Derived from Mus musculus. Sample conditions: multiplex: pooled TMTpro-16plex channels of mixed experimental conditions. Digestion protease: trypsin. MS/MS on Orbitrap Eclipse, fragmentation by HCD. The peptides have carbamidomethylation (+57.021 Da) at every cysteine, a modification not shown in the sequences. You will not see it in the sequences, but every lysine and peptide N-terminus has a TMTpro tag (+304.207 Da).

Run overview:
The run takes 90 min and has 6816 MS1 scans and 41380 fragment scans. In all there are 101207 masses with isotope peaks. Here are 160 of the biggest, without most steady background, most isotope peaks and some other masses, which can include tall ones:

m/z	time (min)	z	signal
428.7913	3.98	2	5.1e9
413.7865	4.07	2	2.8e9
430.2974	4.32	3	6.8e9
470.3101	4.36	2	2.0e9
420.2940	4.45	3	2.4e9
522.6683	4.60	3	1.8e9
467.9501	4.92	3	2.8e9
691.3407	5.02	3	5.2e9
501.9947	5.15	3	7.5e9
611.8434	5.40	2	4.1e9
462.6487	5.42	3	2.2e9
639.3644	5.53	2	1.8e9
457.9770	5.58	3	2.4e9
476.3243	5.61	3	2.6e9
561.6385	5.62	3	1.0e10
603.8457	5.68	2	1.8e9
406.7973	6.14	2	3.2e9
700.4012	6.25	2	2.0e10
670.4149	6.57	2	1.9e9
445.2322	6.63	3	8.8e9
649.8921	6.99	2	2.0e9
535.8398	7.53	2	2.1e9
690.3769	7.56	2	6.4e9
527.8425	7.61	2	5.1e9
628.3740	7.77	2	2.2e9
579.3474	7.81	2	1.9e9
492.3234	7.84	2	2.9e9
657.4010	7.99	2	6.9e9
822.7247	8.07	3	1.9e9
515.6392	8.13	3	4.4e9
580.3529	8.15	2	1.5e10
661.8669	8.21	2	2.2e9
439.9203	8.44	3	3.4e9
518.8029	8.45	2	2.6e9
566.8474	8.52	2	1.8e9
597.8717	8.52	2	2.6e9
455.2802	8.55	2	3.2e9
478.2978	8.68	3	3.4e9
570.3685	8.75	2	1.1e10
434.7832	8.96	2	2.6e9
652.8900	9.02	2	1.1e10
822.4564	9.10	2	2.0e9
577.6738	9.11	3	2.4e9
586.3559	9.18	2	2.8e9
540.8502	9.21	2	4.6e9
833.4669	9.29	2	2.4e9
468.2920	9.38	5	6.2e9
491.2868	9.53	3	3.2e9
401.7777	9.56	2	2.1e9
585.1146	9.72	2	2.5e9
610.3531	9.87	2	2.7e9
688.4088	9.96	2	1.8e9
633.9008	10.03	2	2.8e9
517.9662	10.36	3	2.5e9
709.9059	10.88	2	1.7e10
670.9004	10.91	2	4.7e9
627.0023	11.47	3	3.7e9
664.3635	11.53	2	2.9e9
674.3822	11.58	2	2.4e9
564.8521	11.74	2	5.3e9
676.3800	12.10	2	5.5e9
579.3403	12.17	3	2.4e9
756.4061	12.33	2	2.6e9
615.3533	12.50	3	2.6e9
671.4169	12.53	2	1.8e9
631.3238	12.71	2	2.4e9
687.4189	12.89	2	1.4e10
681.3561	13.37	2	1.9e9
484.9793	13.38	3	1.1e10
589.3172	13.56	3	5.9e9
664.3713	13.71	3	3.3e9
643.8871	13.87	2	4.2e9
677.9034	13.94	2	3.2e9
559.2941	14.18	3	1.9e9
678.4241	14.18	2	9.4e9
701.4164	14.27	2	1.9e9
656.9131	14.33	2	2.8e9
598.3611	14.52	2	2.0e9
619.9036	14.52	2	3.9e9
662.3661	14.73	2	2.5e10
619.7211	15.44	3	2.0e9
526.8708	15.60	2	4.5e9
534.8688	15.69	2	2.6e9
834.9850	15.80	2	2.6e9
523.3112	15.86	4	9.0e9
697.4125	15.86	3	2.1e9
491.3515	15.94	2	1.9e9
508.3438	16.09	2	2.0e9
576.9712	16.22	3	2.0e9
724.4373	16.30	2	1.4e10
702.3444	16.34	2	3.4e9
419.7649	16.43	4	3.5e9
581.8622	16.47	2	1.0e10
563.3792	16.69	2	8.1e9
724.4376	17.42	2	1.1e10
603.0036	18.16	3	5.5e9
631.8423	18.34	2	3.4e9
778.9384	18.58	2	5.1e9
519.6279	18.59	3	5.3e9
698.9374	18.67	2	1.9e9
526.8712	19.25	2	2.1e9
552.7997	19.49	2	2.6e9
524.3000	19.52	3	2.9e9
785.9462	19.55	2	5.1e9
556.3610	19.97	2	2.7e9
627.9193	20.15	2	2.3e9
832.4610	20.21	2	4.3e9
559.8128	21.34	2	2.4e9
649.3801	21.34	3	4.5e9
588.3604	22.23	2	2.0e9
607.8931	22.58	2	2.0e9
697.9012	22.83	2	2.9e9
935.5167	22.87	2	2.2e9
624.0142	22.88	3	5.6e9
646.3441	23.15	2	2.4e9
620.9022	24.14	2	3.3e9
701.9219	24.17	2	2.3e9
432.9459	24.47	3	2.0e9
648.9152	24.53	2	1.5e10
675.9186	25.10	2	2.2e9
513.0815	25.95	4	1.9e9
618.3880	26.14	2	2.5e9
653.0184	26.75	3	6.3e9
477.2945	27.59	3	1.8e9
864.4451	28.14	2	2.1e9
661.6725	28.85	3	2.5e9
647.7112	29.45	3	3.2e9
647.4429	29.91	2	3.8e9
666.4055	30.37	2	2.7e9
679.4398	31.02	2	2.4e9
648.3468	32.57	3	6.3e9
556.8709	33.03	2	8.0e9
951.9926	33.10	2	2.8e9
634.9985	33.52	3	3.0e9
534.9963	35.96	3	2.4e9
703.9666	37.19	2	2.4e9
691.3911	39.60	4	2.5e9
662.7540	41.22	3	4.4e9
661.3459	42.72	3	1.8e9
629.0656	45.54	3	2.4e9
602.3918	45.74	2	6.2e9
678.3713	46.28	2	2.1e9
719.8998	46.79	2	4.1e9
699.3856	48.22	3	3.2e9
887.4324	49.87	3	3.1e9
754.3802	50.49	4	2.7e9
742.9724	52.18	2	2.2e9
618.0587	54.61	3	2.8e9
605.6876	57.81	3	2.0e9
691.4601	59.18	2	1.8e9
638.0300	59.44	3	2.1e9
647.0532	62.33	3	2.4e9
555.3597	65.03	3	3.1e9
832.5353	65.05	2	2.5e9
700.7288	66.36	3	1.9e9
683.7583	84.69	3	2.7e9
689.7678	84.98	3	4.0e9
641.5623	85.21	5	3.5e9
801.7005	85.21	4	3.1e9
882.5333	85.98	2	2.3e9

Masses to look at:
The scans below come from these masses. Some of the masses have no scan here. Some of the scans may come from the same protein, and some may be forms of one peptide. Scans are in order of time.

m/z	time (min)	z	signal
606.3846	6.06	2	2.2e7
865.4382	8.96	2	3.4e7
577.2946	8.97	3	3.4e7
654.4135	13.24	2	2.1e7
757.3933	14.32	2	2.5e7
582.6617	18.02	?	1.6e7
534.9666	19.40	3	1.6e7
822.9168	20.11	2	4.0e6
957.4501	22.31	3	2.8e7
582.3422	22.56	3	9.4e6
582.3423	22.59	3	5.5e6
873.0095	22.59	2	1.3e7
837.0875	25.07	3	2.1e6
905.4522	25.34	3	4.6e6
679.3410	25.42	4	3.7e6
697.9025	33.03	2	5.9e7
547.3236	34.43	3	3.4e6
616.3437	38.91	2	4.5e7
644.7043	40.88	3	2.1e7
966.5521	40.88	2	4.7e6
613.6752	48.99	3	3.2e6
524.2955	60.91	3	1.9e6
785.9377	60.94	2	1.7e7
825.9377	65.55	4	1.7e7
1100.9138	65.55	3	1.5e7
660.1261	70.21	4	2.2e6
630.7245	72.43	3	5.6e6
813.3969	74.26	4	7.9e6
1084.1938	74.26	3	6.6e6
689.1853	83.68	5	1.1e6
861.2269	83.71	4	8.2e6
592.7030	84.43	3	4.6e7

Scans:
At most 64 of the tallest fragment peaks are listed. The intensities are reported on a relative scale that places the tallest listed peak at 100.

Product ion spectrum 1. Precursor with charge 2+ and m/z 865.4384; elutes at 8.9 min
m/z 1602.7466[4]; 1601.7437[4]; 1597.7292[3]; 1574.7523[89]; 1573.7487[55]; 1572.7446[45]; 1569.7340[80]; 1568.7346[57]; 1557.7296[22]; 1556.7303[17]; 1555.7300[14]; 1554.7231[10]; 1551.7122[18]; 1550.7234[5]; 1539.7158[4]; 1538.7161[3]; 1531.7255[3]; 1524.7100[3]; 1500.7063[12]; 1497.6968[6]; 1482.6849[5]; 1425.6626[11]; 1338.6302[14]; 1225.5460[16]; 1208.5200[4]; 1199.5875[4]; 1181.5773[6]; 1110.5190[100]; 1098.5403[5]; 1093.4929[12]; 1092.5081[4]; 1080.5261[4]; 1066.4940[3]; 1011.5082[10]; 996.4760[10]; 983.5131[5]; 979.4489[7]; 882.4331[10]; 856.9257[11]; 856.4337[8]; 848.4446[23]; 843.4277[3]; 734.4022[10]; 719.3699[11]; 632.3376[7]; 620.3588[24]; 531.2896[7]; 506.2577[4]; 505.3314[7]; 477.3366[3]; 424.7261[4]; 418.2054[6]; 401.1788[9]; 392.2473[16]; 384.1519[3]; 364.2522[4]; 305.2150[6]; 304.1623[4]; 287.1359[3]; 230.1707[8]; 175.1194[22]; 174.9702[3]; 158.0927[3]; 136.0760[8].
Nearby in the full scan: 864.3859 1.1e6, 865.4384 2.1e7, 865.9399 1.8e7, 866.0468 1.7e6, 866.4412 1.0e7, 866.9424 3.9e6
Rank 1: SLDNNYSTLNER
Reliability: near certain, 99%
Could also be: none found
Source protein: Catenin delta-1 (Ctnnd1, P30999)
Peaks accounted for: immonium Y 136.0760 | y1-NH3 158.0927 | y1 175.1194 | y2-NH3 287.1359 | y2 304.1623 | tag ion 305.2150 | a1 364.2522 | b1 392.2473 | y3-NH3 401.1788 | y3 418.2054 | a2 477.3366 | b2 505.3314 | y4 531.2896 | b3 620.3588 | y5 632.3376 | y6 719.3699 | b4 734.4022 | b5 848.4446 | precursor-H2O^2 856.4337 | precursor-NH3^2 856.9257 | y7 882.4331 | y8-NH3 979.4489 | a6 983.5131 | y8 996.4760 | b6 1011.5082 | b7-H2O 1080.5261 | y9-H2O 1092.5081 | y9-NH3 1093.4929 | b7 1098.5403 | y9 1110.5190 | b8-H2O 1181.5773 | b8 1199.5875 | y10-NH3 1208.5200 | y10 1225.5460 | y11 1338.6302

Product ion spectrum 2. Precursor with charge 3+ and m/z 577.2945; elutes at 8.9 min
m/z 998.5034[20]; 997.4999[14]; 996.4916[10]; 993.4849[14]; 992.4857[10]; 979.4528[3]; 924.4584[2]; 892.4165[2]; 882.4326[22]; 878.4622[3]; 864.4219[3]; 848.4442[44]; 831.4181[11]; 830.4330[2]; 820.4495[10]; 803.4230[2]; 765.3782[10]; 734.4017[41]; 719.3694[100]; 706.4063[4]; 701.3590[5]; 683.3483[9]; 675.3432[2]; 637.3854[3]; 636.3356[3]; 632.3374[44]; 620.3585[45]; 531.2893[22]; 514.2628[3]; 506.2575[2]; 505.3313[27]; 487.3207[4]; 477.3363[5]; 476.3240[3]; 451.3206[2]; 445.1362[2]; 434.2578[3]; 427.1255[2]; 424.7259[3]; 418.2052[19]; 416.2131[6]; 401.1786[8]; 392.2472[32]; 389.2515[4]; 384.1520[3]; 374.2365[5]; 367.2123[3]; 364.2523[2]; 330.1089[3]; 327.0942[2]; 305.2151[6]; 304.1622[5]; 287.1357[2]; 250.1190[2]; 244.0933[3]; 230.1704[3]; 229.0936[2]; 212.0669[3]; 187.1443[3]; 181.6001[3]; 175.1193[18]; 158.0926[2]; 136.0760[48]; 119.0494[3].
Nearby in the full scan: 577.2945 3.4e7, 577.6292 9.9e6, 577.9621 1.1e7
Same neutral mass as scan 1, at another charge and at about the same time. The peaks in common include that scan's b5, y1, y2, y3, y4, y5, y6 and y7.
Rank 1: SLDNNYSTLNER
Reliability: near certain, 99%
Could also be: none found
Source protein: Catenin delta-1 (Ctnnd1, P30999)
Peaks accounted for: immonium Y 136.0760 | y1-NH3 158.0926 | y1 175.1193 | int(NN) 229.0936 | int(NE) 244.0933 | y2-NH3 287.1357 | y2 304.1622 | tag ion 305.2151 | a1 364.2523 | b1 392.2472 | y3-NH3 401.1786 | int(STLN) 416.2131 | y3 418.2052 | a2 477.3363 | b2-H2O 487.3207 | b2 505.3313 | y4-NH3 514.2628 | y4 531.2893 | b3 620.3585 | y5 632.3374 | y6-H2O 701.3590 | a4 706.4063 | y6 719.3694 | b4 734.4017 | a5 820.4495 | b5-H2O 830.4330 | b5-NH3 831.4181 | b5 848.4442 | y7-H2O 864.4219 | y7 882.4326 | y8-NH3 979.4528

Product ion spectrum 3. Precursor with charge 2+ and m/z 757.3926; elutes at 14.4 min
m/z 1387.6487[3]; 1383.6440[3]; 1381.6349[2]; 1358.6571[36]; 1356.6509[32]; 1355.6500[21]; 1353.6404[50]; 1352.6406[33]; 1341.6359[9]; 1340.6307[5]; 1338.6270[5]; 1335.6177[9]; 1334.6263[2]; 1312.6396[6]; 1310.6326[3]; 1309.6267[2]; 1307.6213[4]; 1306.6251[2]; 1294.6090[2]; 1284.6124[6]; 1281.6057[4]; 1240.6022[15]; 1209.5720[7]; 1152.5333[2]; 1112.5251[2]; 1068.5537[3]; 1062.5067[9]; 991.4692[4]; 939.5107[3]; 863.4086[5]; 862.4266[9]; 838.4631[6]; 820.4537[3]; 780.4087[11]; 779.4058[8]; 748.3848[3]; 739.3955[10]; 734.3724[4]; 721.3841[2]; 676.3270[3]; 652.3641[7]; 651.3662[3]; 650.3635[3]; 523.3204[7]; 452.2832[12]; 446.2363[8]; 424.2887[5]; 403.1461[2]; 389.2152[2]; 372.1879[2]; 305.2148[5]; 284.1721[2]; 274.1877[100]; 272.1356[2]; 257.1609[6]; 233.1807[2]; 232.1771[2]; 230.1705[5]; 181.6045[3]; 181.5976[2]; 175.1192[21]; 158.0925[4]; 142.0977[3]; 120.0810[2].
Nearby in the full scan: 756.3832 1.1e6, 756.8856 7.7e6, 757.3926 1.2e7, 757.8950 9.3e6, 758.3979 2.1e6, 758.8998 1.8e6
Rank 1: FAESVTEGDVR
Reliability: near certain, 99%
Could also be: none found
Source protein: Dihydrolipoyllysine-residue succinyltransferase component of 2-oxoglutarate dehydrogenase complex, mitochondrial (Dlst, Q9D2G2)
Peaks accounted for: immonium F 120.0810 | y1-NH3 158.0925 | y1 175.1192 | y2-NH3 257.1609 | y2 274.1877 | tag ion 305.2148 | y3-NH3 372.1879 | y3 389.2152 | int(TEGD) 403.1461 | a1 424.2887 | y4 446.2363 | b1 452.2832 | b2 523.3204 | b3 652.3641 | y6 676.3270 | b4-H2O 721.3841 | b4 739.3955 | precursor-H2O^2 748.3848 | b5-H2O 820.4537 | b5 838.4631 | y8 862.4266 | b6 939.5107 | y9 991.4692 | y10 1062.5067 | b7 1068.5537 | b9 1240.6022

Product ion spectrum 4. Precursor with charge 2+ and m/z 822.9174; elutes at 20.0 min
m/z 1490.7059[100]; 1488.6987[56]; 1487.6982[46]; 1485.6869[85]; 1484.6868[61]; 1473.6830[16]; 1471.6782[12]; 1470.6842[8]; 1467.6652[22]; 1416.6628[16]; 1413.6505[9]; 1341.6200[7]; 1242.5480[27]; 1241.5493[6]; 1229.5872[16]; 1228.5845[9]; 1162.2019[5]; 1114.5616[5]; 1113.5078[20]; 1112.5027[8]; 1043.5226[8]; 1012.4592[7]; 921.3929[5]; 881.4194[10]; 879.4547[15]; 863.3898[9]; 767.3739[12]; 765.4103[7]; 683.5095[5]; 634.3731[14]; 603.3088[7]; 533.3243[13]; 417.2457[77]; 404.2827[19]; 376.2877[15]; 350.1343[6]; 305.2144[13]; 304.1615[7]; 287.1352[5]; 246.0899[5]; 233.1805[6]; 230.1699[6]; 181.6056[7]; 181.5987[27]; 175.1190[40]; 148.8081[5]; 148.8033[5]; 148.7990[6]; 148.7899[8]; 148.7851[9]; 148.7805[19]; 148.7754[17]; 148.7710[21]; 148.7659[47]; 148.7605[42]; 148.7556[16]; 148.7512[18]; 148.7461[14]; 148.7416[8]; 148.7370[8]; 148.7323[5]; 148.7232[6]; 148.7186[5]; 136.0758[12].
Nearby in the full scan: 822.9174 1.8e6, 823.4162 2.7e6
Rank 1: VETMNYADIER
Reliability: near certain, 99%
Could also be: none found
Source protein: Dihydrolipoyllysine-residue succinyltransferase component of 2-oxoglutarate dehydrogenase complex, mitochondrial (Dlst, Q9D2G2)
Peaks accounted for: immonium Y 136.0758 | y1 175.1190 | y2-NH3 287.1352 | y2 304.1615 | tag ion 305.2144 | int(YAD) 350.1343 | a1 376.2877 | b1 404.2827 | y3 417.2457 | b2 533.3243 | y5 603.3088 | b3 634.3731 | b4 765.4103 | y7-NH3 863.3898 | b5 879.4547 | y9 1112.5027 | b8 1228.5845 | y10 1241.5493

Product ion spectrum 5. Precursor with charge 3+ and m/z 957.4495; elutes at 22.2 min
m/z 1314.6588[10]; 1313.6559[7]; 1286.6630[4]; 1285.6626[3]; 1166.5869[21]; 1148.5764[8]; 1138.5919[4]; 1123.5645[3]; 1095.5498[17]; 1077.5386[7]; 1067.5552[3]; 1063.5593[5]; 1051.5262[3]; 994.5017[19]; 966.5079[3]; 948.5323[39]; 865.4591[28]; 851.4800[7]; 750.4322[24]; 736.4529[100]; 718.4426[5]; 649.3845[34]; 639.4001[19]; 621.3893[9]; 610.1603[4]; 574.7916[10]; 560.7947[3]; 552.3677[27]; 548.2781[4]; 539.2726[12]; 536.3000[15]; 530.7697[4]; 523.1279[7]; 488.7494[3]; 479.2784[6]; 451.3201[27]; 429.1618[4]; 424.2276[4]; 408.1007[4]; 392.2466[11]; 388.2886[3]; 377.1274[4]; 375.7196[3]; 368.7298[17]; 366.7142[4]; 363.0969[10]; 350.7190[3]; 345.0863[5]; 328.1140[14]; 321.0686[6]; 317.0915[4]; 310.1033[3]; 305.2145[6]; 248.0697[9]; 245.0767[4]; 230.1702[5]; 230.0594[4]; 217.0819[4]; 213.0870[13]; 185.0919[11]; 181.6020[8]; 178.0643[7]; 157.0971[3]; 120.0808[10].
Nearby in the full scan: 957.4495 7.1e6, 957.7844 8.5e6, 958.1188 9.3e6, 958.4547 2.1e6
Rank 1: SSGLTDETAFSCCSDPDPSTK
Reliability: near certain, 99%
Could also be: none found
Source protein: Lactoylglutathione lyase (Glo1, Q9CPU0)
Peaks accounted for: immonium F 120.0808 | int(PS-CO) 157.0971 | int(PS) 185.0919 | int(DP) 213.0870 | int(TD) 217.0819 | int(SC-H2O) 230.0594 | int(DE) 245.0767 | int(SC) 248.0697 | tag ion 305.2145 | int(CC) 321.0686 | int(DPD) 328.1140 | int(CSD-H2O) 345.0863 | int(CSD) 363.0969 | y4^2 368.7298 | b1 392.2466 | int(SCC) 408.1007 | y1 451.3201 | b2 479.2784 | int(CCSD) 523.1279 | b3 536.3000 | y2 552.3677 | y3-H2O 621.3893 | y3 639.4001 | b4 649.3845 | y4-H2O 718.4426 | y4 736.4529 | b5 750.4322 | y5 851.4800 | b6 865.4591 | y6 948.5323 | a7 966.5079 | b7 994.5017 | y7 1063.5593 | a8 1067.5552 | b8-H2O 1077.5386 | b8 1095.5498 | a9 1138.5919 | b9-H2O 1148.5764 | b9 1166.5869 | a10 1285.6626 | a10+i 1286.6630 | b10 1313.6559 | b10+i 1314.6588

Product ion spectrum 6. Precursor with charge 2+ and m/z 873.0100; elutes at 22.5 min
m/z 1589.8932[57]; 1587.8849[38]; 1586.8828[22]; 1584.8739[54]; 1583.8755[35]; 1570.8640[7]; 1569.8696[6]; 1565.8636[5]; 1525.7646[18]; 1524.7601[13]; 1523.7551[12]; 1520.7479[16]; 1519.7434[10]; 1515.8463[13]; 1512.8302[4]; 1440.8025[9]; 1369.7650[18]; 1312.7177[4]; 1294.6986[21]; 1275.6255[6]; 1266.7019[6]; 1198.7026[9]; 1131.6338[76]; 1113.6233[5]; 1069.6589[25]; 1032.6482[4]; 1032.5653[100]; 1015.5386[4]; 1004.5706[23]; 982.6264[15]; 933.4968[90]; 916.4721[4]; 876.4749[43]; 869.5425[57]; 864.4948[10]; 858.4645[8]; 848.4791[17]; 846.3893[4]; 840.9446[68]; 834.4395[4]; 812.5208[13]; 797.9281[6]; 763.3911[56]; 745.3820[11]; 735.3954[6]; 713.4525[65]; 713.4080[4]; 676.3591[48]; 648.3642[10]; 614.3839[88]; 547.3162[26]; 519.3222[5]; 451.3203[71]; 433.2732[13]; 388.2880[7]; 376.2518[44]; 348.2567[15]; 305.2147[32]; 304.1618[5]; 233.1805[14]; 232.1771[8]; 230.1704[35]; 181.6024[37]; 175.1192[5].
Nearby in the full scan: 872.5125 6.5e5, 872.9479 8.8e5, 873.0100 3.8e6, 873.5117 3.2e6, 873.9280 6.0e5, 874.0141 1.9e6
Rank 1: AGNESLGVVYK
Reliability: near certain, 99%
Could also be: none found
Source protein: RING finger protein 113A (Rnf113a2, Q9D7A3)
Peaks accounted for: tag ion 305.2147 | a1 348.2567 | b1 376.2518 | b2 433.2732 | y1 451.3203 | a3 519.3222 | b3 547.3162 | y2 614.3839 | y9-NH3^2 648.3642 | b4 676.3591 | y3 713.4525 | a5 735.3954 | b5-H2O 745.3820 | b5 763.3911 | y4 812.5208 | a6 848.4791 | b6-H2O 858.4645 | precursor-NH3^2 864.4948 | y5 869.5425 | b6 876.4749 | b7-NH3 916.4721 | b7 933.4968 | y6 982.6264 | a8 1004.5706 | b8-NH3 1015.5386 | b8 1032.5653 | y7 1069.6589 | b9-H2O 1113.6233 | b9 1131.6338 | y8 1198.7026 | a10 1266.7019 | b10 1294.6986 | y10 1369.7650

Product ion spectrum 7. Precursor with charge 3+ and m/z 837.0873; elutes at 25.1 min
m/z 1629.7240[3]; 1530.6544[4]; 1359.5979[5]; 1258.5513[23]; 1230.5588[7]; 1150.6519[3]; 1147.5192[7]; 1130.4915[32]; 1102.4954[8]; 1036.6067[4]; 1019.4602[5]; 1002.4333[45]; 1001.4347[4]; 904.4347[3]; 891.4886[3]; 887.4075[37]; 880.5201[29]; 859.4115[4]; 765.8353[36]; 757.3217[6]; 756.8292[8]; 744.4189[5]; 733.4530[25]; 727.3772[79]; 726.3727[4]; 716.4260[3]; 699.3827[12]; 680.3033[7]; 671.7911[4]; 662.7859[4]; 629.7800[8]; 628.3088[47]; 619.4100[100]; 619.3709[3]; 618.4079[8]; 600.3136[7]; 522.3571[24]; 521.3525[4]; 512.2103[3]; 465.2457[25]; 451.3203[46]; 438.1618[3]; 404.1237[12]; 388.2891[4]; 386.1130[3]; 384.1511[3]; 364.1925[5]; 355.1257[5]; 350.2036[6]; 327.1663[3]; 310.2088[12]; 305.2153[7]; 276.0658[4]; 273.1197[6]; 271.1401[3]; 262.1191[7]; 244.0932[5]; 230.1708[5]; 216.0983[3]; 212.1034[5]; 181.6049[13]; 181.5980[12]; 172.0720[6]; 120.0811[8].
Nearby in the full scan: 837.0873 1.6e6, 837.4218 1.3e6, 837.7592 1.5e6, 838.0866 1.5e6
Rank 1: CYVCDQQTNGVFNPAK
Reliability: near certain, 99%
Could also be: none found
Source protein: a variant or close relative of RING finger protein 113A (Rnf113a2, Q9D7A3)
Peaks accounted for: immonium F 120.0811 | int(NG) 172.0720 | int(NP) 212.1034 | int(TN) 216.0983 | int(DQ) 244.0932 | int(FN) 262.1191 | int(NGV) 271.1401 | int(TNG) 273.1197 | int(CD) 276.0658 | tag ion 305.2153 | y3^2 310.2088 | int(CDQ) 404.1237 | y1 451.3203 | b1 465.2457 | y2 522.3571 | a2 600.3136 | y3 619.4100 | b2 628.3088 | a3 699.3827 | y4-NH3 716.4260 | b3 727.3772 | y4 733.4530 | a4 859.4115 | y5 880.5201 | b4 887.4075 | b5 1002.4333 | y7 1036.6067 | a6 1102.4954 | b6 1130.4915 | y8 1150.6519 | a7 1230.5588 | b7 1258.5513 | b8 1359.5979 | b10 1530.6544 | b11 1629.7240

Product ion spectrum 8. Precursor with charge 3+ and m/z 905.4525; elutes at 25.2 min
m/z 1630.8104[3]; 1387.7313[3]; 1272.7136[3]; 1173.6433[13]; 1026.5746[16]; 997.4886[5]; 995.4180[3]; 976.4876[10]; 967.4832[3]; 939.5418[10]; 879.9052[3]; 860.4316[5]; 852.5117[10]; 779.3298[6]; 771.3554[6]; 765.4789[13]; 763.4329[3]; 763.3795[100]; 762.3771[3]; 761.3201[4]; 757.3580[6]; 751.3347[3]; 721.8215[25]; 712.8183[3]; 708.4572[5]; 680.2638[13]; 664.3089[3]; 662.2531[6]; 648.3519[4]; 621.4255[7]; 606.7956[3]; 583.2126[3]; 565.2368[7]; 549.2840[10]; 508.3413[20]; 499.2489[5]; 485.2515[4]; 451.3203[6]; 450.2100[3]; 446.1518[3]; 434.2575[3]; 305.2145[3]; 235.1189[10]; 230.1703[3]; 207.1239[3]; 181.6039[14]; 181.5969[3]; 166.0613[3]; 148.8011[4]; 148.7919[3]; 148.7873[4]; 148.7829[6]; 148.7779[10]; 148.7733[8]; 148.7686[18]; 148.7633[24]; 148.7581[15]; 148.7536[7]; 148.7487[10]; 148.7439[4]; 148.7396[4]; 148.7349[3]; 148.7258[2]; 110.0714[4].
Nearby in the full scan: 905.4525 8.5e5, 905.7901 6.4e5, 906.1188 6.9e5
Rank 1: EDVDPHSGADDVFSSSGSLGK
Reliability: near certain, 99%
Could also be: none found
Source protein: MRG/MORF4L-binding protein (Mrgbp, Q9DAT2)
Peaks accounted for: immonium H 110.0714 | int(PH-CO) 207.1239 | int(PH) 235.1189 | tag ion 305.2145 | b1 434.2575 | int(PHSGA) 450.2100 | y1 451.3203 | b6^2 499.2489 | y2 508.3413 | b2 549.2840 | int(PHSGAD) 565.2368 | b9^2 606.7956 | y3 621.4255 | b3 648.3519 | b10^2 664.3089 | y4 708.4572 | b11-H2O^2 712.8183 | b11^2 721.8215 | b4 763.3795 | y5 765.4789 | b12^2 771.3554 | y6 852.5117 | b5 860.4316 | y7 939.5418 | y17-H2O^2 967.4832 | y17^2 976.4876 | b6 997.4886 | y8 1026.5746 | y9 1173.6433 | y10 1272.7136 | y11 1387.7313 | y14 1630.8104

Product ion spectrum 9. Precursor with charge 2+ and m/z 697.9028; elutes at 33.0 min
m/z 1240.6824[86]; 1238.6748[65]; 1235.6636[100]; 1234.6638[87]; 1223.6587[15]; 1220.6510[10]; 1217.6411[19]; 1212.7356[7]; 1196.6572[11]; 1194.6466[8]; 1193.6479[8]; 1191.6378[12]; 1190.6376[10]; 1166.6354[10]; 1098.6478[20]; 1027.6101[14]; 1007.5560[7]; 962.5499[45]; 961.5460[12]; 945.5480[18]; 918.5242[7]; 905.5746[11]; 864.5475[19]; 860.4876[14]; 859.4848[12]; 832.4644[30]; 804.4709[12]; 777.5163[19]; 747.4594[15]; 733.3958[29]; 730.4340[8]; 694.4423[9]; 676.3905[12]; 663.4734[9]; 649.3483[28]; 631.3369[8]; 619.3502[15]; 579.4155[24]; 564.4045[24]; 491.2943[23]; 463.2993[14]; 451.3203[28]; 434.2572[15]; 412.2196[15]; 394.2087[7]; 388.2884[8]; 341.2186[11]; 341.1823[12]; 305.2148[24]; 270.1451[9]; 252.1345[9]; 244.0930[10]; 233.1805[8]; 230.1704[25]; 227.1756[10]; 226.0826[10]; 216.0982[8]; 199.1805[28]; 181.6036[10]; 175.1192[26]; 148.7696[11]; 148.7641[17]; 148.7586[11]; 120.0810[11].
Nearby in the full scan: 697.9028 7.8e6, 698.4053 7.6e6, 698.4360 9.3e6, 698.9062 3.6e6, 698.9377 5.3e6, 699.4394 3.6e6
Rank 1: EGGTPLFTLR
Reliability: likely, 70%
Could also be: none found
Source protein: Dihydrolipoyllysine-residue succinyltransferase component of 2-oxoglutarate dehydrogenase complex, mitochondrial (Dlst, Q9D2G2), if the peptide is right
Peaks accounted for: immonium F 120.0810 | y1 175.1192 | tag ion 305.2148 | b1 434.2572 | b4-H2O 631.3369 | b4 649.3483 | b6 859.4848 | y9 961.5460

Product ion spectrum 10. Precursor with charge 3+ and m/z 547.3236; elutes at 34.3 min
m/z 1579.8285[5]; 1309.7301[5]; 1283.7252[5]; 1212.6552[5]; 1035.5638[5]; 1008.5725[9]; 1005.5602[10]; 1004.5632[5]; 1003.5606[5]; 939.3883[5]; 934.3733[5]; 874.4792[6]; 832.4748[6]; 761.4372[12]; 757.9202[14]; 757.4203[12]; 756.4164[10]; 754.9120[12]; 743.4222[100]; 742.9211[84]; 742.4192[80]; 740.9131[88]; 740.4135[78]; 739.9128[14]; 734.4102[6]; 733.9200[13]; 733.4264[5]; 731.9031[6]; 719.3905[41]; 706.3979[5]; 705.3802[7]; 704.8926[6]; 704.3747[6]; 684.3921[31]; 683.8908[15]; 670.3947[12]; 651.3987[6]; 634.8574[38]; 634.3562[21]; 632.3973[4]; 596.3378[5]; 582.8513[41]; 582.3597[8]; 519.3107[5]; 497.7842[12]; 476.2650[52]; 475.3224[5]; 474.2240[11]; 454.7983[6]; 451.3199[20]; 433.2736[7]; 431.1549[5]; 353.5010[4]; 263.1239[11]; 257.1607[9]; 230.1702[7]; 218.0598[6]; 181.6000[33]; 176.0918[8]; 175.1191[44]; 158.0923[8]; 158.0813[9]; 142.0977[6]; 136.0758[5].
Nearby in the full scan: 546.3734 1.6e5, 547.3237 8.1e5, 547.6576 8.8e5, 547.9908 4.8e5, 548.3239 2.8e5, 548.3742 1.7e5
Rank 1: unassigned

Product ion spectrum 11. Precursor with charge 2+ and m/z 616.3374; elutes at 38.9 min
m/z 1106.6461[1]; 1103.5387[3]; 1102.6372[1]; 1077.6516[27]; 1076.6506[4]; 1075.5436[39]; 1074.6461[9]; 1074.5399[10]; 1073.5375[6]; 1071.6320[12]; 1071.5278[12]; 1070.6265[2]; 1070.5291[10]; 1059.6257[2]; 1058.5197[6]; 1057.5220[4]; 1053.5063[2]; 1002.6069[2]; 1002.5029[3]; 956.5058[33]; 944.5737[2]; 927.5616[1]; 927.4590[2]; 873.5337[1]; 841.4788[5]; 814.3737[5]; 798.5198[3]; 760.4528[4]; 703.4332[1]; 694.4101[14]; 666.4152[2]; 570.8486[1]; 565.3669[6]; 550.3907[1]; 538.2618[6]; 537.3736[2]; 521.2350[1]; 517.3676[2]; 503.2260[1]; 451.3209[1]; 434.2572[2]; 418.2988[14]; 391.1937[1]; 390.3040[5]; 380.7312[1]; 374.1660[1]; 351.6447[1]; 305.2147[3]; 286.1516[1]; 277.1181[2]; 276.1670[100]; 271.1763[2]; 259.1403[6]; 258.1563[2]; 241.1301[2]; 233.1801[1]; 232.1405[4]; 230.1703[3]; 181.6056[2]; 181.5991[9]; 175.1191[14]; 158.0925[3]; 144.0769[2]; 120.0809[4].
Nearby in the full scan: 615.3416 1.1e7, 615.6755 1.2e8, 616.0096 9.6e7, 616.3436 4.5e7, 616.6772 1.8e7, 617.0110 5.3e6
Rank 1: LFEFDTR
Reliability: very likely, 85%
Could also be: none found
Source protein: WD repeat domain phosphoinositide-interacting protein 4 (Wdr45, Q91VM3)
Peaks accounted for: immonium F 120.0809 | y1-NH3 158.0925 | y1 175.1191 | y2-H2O 258.1563 | y2-NH3 259.1403 | y2 276.1670 | int(FE) 277.1181 | tag ion 305.2147 | y3-NH3 374.1660 | a1 390.3040 | y3 391.1937 | b1 418.2988 | y4-NH3 521.2350 | a2 537.3736 | y4 538.2618 | b2 565.3669 | a3 666.4152 | b3 694.4101 | y6 814.3737 | b4 841.4788 | b5 956.5058

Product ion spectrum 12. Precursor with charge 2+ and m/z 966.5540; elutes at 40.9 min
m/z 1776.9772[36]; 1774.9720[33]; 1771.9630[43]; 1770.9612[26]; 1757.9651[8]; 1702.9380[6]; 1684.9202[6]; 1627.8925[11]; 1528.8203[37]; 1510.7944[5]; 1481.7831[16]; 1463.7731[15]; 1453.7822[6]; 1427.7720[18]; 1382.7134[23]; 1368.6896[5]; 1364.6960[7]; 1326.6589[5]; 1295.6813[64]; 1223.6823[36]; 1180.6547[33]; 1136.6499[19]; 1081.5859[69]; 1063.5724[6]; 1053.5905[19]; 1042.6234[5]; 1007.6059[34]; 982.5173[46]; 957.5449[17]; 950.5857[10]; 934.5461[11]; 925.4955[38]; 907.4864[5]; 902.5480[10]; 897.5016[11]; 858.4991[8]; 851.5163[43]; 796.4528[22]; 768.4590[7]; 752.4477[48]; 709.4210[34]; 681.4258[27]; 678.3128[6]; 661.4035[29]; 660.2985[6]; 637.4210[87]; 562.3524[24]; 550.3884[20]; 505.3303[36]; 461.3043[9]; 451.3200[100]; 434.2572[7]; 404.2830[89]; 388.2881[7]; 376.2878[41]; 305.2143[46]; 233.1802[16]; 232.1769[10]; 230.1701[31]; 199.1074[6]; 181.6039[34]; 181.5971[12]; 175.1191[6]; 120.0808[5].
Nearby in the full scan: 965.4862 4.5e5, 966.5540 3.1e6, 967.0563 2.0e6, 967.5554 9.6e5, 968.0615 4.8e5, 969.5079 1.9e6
Rank 1: VTGFSEGVVDSVK
Reliability: near certain, 99%
Could also be: none found
Source protein: Transmembrane and coiled-coil domains protein 1 (Tmcc1, Q69ZZ6)
Peaks accounted for: immonium F 120.0808 | tag ion 305.2143 | a1 376.2878 | b1 404.2830 | y1 451.3200 | b2 505.3303 | y2 550.3884 | b3 562.3524 | y3 637.4210 | a4 681.4258 | b4 709.4210 | y4 752.4477 | a5 768.4590 | b5 796.4528 | y5 851.5163 | a6 897.5016 | b6-H2O 907.4864 | b6 925.4955 | y6 950.5857 | precursor-H2O^2 957.5449 | b7 982.5173 | y7 1007.6059 | a8 1053.5905 | b8-H2O 1063.5724 | b8 1081.5859 | y8 1136.6499 | b9 1180.6547 | y9 1223.6823 | b10 1295.6813 | b11-H2O 1364.6960 | b11 1382.7134 | y11 1427.7720 | a12 1453.7822 | b12-H2O 1463.7731 | b12 1481.7831 | y12 1528.8203

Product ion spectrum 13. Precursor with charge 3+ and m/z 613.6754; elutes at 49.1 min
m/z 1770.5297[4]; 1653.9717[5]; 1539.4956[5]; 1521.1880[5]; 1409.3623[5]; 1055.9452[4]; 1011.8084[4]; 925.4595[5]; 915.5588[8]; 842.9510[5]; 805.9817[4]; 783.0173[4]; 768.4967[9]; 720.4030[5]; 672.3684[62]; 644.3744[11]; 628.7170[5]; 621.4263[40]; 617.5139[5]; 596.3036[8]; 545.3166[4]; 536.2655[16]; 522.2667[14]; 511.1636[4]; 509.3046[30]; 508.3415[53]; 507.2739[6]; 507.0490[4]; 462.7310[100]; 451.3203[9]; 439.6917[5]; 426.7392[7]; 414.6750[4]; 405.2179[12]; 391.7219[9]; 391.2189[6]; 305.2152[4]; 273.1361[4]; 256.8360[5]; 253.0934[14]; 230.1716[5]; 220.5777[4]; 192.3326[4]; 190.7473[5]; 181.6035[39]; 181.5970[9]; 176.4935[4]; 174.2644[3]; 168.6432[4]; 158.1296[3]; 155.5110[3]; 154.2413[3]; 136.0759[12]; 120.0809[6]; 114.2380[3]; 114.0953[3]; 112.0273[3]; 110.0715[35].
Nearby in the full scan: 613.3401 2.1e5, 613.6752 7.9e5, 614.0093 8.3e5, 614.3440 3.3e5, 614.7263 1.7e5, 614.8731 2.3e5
Rank 1: GFYHDFFLGK
Reliability: near certain, 99%
Could also be: none found
Source protein: Threonine--tRNA ligase, mitochondrial (Tars2, Q3UQ84)
Peaks accounted for: immonium H 110.0715 | immonium F 120.0809 | immonium Y 136.0759 | int(HD) 253.0934 | tag ion 305.2152 | b4^2 405.2179 | y1 451.3203 | b5^2 462.7310 | y2 508.3415 | b2 509.3046 | b6^2 536.2655 | y3 621.4263 | a3 644.3744 | b3 672.3684 | y4 768.4967 | y5 915.5588

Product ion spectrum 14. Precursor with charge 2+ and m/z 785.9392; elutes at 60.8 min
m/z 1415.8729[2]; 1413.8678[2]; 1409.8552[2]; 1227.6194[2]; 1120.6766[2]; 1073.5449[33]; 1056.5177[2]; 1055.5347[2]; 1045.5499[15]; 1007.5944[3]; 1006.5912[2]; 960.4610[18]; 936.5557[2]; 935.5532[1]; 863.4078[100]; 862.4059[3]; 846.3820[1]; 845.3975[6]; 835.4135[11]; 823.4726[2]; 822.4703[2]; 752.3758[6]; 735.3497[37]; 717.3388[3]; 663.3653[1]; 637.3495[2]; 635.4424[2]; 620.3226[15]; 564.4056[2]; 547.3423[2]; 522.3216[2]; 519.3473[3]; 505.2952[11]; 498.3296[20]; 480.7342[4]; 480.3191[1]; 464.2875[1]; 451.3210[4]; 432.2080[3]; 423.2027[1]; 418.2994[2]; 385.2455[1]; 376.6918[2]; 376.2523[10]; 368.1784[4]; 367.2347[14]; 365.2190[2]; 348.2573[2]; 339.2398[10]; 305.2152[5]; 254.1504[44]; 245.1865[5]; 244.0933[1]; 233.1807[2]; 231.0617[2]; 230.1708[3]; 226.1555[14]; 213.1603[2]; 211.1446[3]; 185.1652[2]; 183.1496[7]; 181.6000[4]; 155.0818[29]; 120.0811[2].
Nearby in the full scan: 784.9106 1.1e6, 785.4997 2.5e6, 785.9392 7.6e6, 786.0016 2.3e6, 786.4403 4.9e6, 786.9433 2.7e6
Rank 1: AEDDQPLPGVLL
Reliability: near certain, 99%
Could also be: none found
Source protein: BOS complex subunit NOMO1 (Nomo1, Q6GQT9)
Peaks accounted for: int(PG) 155.0818 | int(PL-CO) 183.1496 | int(VL-CO) 185.1652 | int(PL) 211.1446 | int(VL) 213.1603 | int(DD) 231.0617 | int(DQ) 244.0933 | y2 245.1865 | int(PGV) 254.1504 | tag ion 305.2152 | a1 348.2573 | int(PLPG) 365.2190 | int(LPGV) 367.2347 | b1 376.2523 | int(PLPGV) 464.2875 | y5 498.3296 | b2 505.2952 | b3 620.3226 | b4-H2O 717.3388 | b4 735.3497 | a5 835.4135 | b5-H2O 845.3975 | b5-NH3 846.3820 | b5 863.4078 | b6 960.4610 | a7 1045.5499 | b7-H2O 1055.5347 | b7-NH3 1056.5177 | b7 1073.5449 | b9 1227.6194

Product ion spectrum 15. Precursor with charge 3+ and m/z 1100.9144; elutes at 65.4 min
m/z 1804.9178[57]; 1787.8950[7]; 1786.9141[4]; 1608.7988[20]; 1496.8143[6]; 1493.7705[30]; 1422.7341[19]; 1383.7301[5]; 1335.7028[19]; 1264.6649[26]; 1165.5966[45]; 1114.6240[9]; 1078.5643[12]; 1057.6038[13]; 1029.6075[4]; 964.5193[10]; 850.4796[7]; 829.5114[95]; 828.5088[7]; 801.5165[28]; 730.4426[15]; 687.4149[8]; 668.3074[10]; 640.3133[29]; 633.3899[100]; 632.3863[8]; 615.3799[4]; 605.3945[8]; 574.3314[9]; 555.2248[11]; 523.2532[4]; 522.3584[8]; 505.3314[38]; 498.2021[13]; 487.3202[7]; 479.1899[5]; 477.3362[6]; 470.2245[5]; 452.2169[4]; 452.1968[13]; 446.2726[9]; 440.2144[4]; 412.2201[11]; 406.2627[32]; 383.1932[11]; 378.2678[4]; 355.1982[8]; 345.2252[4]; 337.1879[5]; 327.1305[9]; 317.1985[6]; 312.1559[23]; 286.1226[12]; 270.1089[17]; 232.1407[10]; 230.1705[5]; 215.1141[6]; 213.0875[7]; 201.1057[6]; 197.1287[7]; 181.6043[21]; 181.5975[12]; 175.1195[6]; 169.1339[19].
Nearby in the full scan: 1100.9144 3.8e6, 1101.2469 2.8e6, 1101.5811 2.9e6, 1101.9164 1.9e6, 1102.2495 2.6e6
Rank 1: TVQPVPMGPDGLPVDASAVSNNYIQTLGR
Reliability: near certain, 99%
Could also be: none found
Source protein: Catenin delta-1 (Ctnnd1, P30999)
Peaks accounted for: int(PV-CO) 169.1339 | y1 175.1195 | int(PV) 197.1287 | int(PD) 213.0875 | y2-NH3 215.1141 | y2 232.1407 | int(GPD) 270.1089 | int(PMG) 286.1226 | int(PVD) 312.1559 | int(GPDG) 327.1305 | y3 345.2252 | a1 378.2678 | int(PDGL) 383.1932 | b1 406.2627 | y4 446.2726 | int(PVDAS) 470.2245 | a2 477.3362 | int(SNNY) 479.1899 | b2-H2O 487.3202 | int(PMGPD) 498.2021 | b2 505.3314 | int(PMGPDG) 555.2248 | y5 574.3314 | a3 605.3945 | b3-H2O 615.3799 | b3 633.3899 | y6 687.4149 | b4 730.4426 | a5 801.5165 | b5 829.5114 | y7 850.4796 | y8 964.5193 | a7 1029.6075 | b7 1057.6038 | y9 1078.5643 | b8 1114.6240 | y10 1165.5966 | y11 1264.6649 | y12 1335.7028 | b11 1383.7301 | y13 1422.7341 | y14 1493.7705 | b12 1496.8143 | y15 1608.7988 | y17-H2O 1786.9141 | y17-NH3 1787.8950 | y17 1804.9178

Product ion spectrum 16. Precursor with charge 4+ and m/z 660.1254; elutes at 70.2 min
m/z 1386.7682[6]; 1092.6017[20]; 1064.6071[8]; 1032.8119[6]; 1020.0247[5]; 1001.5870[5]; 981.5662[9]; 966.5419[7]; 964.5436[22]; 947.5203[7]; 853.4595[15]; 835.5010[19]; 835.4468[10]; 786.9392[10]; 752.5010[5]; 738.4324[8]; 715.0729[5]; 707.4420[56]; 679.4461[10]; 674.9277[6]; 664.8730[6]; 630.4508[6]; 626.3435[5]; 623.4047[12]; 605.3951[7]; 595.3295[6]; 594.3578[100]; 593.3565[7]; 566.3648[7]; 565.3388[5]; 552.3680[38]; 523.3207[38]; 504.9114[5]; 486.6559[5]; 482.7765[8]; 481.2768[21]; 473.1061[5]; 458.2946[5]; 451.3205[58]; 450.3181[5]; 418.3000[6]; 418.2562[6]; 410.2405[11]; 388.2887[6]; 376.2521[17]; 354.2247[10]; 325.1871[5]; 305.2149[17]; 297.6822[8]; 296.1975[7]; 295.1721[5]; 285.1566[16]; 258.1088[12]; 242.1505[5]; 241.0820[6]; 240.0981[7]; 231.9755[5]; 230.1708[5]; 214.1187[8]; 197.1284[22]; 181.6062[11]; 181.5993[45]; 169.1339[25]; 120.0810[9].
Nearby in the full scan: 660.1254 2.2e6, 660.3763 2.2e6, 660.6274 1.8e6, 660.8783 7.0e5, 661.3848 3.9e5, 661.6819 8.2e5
Rank 1: AFALQEQPVVNAVIDDATK
Reliability: near certain, 99%
Could also be: none found
Source protein: Dihydrolipoyllysine-residue succinyltransferase component of 2-oxoglutarate dehydrogenase complex, mitochondrial (Dlst, Q9D2G2)
Peaks accounted for: immonium F 120.0810 | int(PV-CO) 169.1339 | int(PV) 197.1284 | int(VN) 214.1187 | int(QE-H2O) 240.0981 | int(LQ) 242.1505 | int(QE) 258.1088 | int(VNA) 285.1566 | int(PVV) 296.1975 | tag ion 305.2149 | int(QPV) 325.1871 | b1 376.2521 | int(PVVN) 410.2405 | y1 451.3205 | int(PVVNA) 481.2768 | b2 523.3207 | y2 552.3680 | a3 566.3648 | b3 594.3578 | y3-H2O 605.3951 | y3 623.4047 | a4 679.4461 | b4 707.4420 | y4 738.4324 | y5-H2O 835.4468 | b5 835.5010 | y5 853.4595 | b6-NH3 947.5203 | b6 964.5436 | y6 966.5419 | a7 1064.6071 | b7 1092.6017

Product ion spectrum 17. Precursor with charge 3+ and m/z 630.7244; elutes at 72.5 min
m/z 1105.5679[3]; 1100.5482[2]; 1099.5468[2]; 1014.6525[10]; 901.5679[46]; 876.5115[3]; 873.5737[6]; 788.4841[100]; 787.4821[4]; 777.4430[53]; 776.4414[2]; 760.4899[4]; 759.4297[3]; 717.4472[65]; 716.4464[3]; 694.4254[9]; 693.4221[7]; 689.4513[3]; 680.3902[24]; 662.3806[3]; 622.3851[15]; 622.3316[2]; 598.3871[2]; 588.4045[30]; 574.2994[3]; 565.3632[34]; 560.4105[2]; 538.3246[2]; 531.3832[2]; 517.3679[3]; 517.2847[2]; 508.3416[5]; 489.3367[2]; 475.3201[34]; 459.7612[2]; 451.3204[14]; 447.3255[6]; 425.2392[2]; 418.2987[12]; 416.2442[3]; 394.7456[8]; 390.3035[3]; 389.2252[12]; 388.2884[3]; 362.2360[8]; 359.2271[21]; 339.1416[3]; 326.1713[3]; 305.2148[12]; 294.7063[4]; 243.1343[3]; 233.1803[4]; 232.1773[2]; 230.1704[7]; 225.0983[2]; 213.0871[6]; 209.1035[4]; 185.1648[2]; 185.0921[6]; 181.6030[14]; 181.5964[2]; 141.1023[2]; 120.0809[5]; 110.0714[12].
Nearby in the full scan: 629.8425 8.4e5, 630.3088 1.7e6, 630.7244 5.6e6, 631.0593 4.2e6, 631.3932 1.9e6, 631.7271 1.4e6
Rank 1: GIIEALLVPDGGK
Reliability: near certain, 99%
Could also be: none found
Source protein: Dihydrolipoyllysine-residue succinyltransferase component of 2-oxoglutarate dehydrogenase complex, mitochondrial (Dlst, Q9D2G2)
Peaks accounted for: int(PD-CO) 185.0921 | int(PD) 213.0871 | int(IE) 243.1343 | tag ion 305.2148 | b1 362.2360 | y5^2 389.2252 | int(LVPD) 425.2392 | a2 447.3255 | y1 451.3204 | b2 475.3201 | y2 508.3416 | a3 560.4105 | y3 565.3632 | b3 588.4045 | y4-H2O 662.3806 | y4 680.3902 | a4 689.4513 | b4 717.4472 | y5-H2O 759.4297 | a5 760.4899 | y5 777.4430 | b5 788.4841 | a6 873.5737 | y6 876.5115 | b6 901.5679 | b7 1014.6525

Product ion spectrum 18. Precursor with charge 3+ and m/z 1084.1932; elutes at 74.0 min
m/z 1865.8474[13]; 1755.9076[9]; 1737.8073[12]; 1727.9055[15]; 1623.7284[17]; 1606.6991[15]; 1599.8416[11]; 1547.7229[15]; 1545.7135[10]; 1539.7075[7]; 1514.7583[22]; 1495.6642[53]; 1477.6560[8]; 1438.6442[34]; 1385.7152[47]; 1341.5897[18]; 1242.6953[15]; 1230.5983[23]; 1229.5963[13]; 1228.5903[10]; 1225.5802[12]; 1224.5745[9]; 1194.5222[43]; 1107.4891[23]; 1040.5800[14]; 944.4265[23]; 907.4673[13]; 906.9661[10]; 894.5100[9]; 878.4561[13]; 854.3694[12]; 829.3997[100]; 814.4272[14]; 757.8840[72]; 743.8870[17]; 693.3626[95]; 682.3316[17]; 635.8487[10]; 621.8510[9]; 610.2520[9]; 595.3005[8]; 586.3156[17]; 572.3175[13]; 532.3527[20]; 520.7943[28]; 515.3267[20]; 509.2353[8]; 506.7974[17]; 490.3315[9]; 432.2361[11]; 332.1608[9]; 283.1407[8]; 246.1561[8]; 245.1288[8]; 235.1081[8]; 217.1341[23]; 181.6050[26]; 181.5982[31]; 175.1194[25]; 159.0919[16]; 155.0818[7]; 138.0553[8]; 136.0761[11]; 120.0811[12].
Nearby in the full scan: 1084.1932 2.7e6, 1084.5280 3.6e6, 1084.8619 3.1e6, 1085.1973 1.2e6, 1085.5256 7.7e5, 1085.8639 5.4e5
Rank 1: ARPPGQEMVDELQGPFSYDFSYWAR
Reliability: near certain, 99%
Could also be: none found
Source protein: BOS complex subunit NOMO1 (Nomo1, Q6GQT9)
Peaks accounted for: immonium F 120.0811 | immonium Y 136.0761 | int(PG) 155.0818 | immonium W 159.0919 | y1 175.1194 | int(PF-CO) 217.1341 | int(FS) 235.1081 | int(PF) 245.1288 | y2 246.1561 | int(PGQ) 283.1407 | int(PFS) 332.1608 | y3 432.2361 | int(PPGQE) 509.2353 | b2-NH3 515.3267 | b7^2 520.7943 | b2 532.3527 | b8^2 586.3156 | y4 595.3005 | int(PFSYD) 610.2520 | b9^2 635.8487 | y5 682.3316 | b10^2 693.3626 | b11^2 757.8840 | b12^2 814.4272 | y6 829.3997 | b13^2 878.4561 | b6-NH3 894.5100 | b14^2 906.9661 | b14^2+i 907.4673 | y7 944.4265 | b7 1040.5800 | y8 1107.4891 | y9 1194.5222 | y10 1341.5897 | b10 1385.7152 | y11 1438.6442 | y12-H2O 1477.6560 | y12 1495.6642 | b11 1514.7583 | y13-NH3 1606.6991 | y13 1623.7284 | a13 1727.9055 | b13 1755.9076 | y15 1865.8474

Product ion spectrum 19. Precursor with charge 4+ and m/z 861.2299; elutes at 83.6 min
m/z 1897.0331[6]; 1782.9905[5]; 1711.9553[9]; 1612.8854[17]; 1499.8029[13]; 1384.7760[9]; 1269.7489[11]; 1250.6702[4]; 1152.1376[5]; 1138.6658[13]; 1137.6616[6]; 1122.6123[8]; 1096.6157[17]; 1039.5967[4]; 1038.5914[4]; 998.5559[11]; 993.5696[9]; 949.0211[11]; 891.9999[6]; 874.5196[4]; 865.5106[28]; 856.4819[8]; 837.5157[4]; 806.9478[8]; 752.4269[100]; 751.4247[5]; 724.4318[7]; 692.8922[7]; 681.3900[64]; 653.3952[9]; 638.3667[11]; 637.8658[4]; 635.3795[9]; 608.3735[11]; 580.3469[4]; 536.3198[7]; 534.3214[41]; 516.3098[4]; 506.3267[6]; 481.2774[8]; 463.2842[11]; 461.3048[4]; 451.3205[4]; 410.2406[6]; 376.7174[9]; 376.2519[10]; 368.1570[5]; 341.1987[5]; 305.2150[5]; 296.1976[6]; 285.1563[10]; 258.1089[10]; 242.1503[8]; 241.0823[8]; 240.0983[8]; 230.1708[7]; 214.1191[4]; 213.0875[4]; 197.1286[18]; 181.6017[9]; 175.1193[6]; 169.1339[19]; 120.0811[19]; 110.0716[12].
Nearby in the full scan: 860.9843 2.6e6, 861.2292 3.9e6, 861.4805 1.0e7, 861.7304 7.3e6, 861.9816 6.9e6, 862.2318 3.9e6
Rank 1: ASAFALQEQPVVNAVIDDATKEVVYR
Reliability: near certain, 99%
Could also be: none found
Source protein: Dihydrolipoyllysine-residue succinyltransferase component of 2-oxoglutarate dehydrogenase complex, mitochondrial (Dlst, Q9D2G2)
Peaks accounted for: immonium F 120.0811 | int(PV-CO) 169.1339 | y1 175.1193 | int(PV) 197.1286 | int(VN) 214.1191 | int(QE-H2O) 240.0983 | int(LQ) 242.1503 | int(QE) 258.1089 | int(VNA) 285.1563 | int(PVV) 296.1976 | tag ion 305.2150 | b1 376.2519 | int(PVVN) 410.2406 | b2 463.2842 | int(PVVNA) 481.2774 | a3 506.3267 | b3-H2O 516.3098 | b3 534.3214 | y4 536.3198 | int(PVVNAV) 580.3469 | y8^2 635.3795 | a4 653.3952 | b4 681.3900 | y9^2 692.8922 | a5 724.4318 | b5 752.4269 | y11^2 806.9478 | a6 837.5157 | y12^2 856.4819 | b6 865.5106 | y13^2 891.9999 | y14^2 949.0211 | b7 993.5696 | y15^2 998.5559 | y17^2 1096.6157 | b8 1122.6123 | y18-NH3^2 1152.1376 | b9 1250.6702 | y8 1269.7489 | y9 1384.7760 | y10 1499.8029 | y11 1612.8854 | y12 1711.9553 | y13 1782.9905 | y14 1897.0331

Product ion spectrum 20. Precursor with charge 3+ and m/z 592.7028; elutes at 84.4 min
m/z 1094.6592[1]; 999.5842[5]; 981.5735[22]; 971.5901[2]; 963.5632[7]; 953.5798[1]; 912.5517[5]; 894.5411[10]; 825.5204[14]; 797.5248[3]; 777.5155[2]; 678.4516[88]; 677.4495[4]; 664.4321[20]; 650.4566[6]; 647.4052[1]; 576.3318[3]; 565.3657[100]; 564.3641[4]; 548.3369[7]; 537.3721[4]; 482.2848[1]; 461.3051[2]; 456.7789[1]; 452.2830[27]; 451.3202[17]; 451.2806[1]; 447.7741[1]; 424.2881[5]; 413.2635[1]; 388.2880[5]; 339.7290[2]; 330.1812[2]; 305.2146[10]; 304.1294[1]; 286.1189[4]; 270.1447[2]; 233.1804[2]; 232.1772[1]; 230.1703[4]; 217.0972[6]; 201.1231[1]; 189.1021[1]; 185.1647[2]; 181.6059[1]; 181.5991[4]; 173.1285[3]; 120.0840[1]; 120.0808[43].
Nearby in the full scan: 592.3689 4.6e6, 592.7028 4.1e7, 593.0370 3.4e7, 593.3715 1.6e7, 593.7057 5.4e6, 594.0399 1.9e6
Rank 1: FLLFSSLVNK
Reliability: near certain, 99%
Could also be: none found
Source protein: BOS complex subunit NOMO1 (Nomo1, Q6GQT9)
Peaks accounted for: immonium F 120.0808 | int(SL-CO) 173.1285 | int(SL) 201.1231 | tag ion 305.2146 | a1 424.2881 | y1 451.3202 | b1 452.2830 | a2 537.3721 | y2-NH3 548.3369 | b2 565.3657 | y3-NH3 647.4052 | a3 650.4566 | y3 664.4321 | b3 678.4516 | y4 777.5155 | a4 797.5248 | b4 825.5204 | b5-H2O 894.5411 | b5 912.5517 | a6 971.5901 | b6-H2O 981.5735 | b6 999.5842 | b7-H2O 1094.6592

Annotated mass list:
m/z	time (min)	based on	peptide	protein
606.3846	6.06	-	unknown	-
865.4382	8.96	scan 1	SLDNNYSTLNER	Ctnnd1
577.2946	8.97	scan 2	SLDNNYSTLNER	Ctnnd1
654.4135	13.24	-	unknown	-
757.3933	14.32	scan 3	FAESVTEGDVR	Dlst
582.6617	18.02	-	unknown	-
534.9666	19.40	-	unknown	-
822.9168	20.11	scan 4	VETMNYADIER	Dlst
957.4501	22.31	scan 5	SSGLTDETAFSCCSDPDPSTK	Glo1
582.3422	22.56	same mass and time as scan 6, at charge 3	AGNESLGVVYK	Rnf113a2
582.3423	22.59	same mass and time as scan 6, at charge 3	AGNESLGVVYK	Rnf113a2
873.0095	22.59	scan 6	AGNESLGVVYK	Rnf113a2
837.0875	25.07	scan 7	CYVCDQQTNGVFNPAK	a variant or close relative of Rnf113a2
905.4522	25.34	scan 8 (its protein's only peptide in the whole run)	EDVDPHSGADDVFSSSGSLGK	Mrgbp (rests on one peptide)
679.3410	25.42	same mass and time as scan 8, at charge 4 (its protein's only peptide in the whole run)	EDVDPHSGADDVFSSSGSLGK	Mrgbp (rests on one peptide)
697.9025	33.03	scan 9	EGGTPLFTLR (uncertain)	Dlst, if the peptide is right
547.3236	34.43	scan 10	unknown	-
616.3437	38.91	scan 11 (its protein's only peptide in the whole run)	LFEFDTR	Wdr45 (rests on one peptide)
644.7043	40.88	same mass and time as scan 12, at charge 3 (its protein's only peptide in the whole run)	VTGFSEGVVDSVK	Tmcc1 (rests on one peptide)
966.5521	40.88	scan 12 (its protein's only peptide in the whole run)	VTGFSEGVVDSVK	Tmcc1 (rests on one peptide)
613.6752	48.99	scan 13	GFYHDFFLGK	Tars2
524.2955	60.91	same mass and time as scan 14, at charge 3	AEDDQPLPGVLL	Nomo1
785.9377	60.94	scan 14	AEDDQPLPGVLL	Nomo1
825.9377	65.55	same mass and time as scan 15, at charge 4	TVQPVPMGPDGLPVDASAVSNNYIQTLGR	Ctnnd1
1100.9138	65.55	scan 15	TVQPVPMGPDGLPVDASAVSNNYIQTLGR	Ctnnd1
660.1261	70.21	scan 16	AFALQEQPVVNAVIDDATK	Dlst
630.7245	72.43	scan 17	GIIEALLVPDGGK	Dlst
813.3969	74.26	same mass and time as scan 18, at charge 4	ARPPGQEMVDELQGPFSYDFSYWAR	Nomo1
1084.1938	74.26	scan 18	ARPPGQEMVDELQGPFSYDFSYWAR	Nomo1
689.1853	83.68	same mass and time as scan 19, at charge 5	ASAFALQEQPVVNAVIDDATKEVVYR	Dlst
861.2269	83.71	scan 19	ASAFALQEQPVVNAVIDDATKEVVYR	Dlst
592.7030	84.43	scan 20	FLLFSSLVNK	Nomo1

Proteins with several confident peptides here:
- Scans 1, 2 and 15: 2 peptides of Catenin delta-1 (Ctnnd1, P30999). These scans cover residues 152-180 and 899-910 of its 938 residues.
- Scans 3, 4, 16, 17 and 19: 5 peptides of Dihydrolipoyllysine-residue succinyltransferase component of 2-oxoglutarate dehydrogenase complex, mitochondrial (Dlst, Q9D2G2). These scans cover residues 79-89, 122-134, 288-313 and 336-346 of its 454 residues. Scan 9 may belong here too.
- Scans 6 and 7: 2 peptides of RING finger protein 113A (Rnf113a2, Q9D7A3) or of its close relatives.
- Scans 14, 18 and 20: 3 peptides of BOS complex subunit NOMO1 (Nomo1, Q6GQT9). These scans cover residues 227-236, 726-750 and 876-887 of its 1214 residues.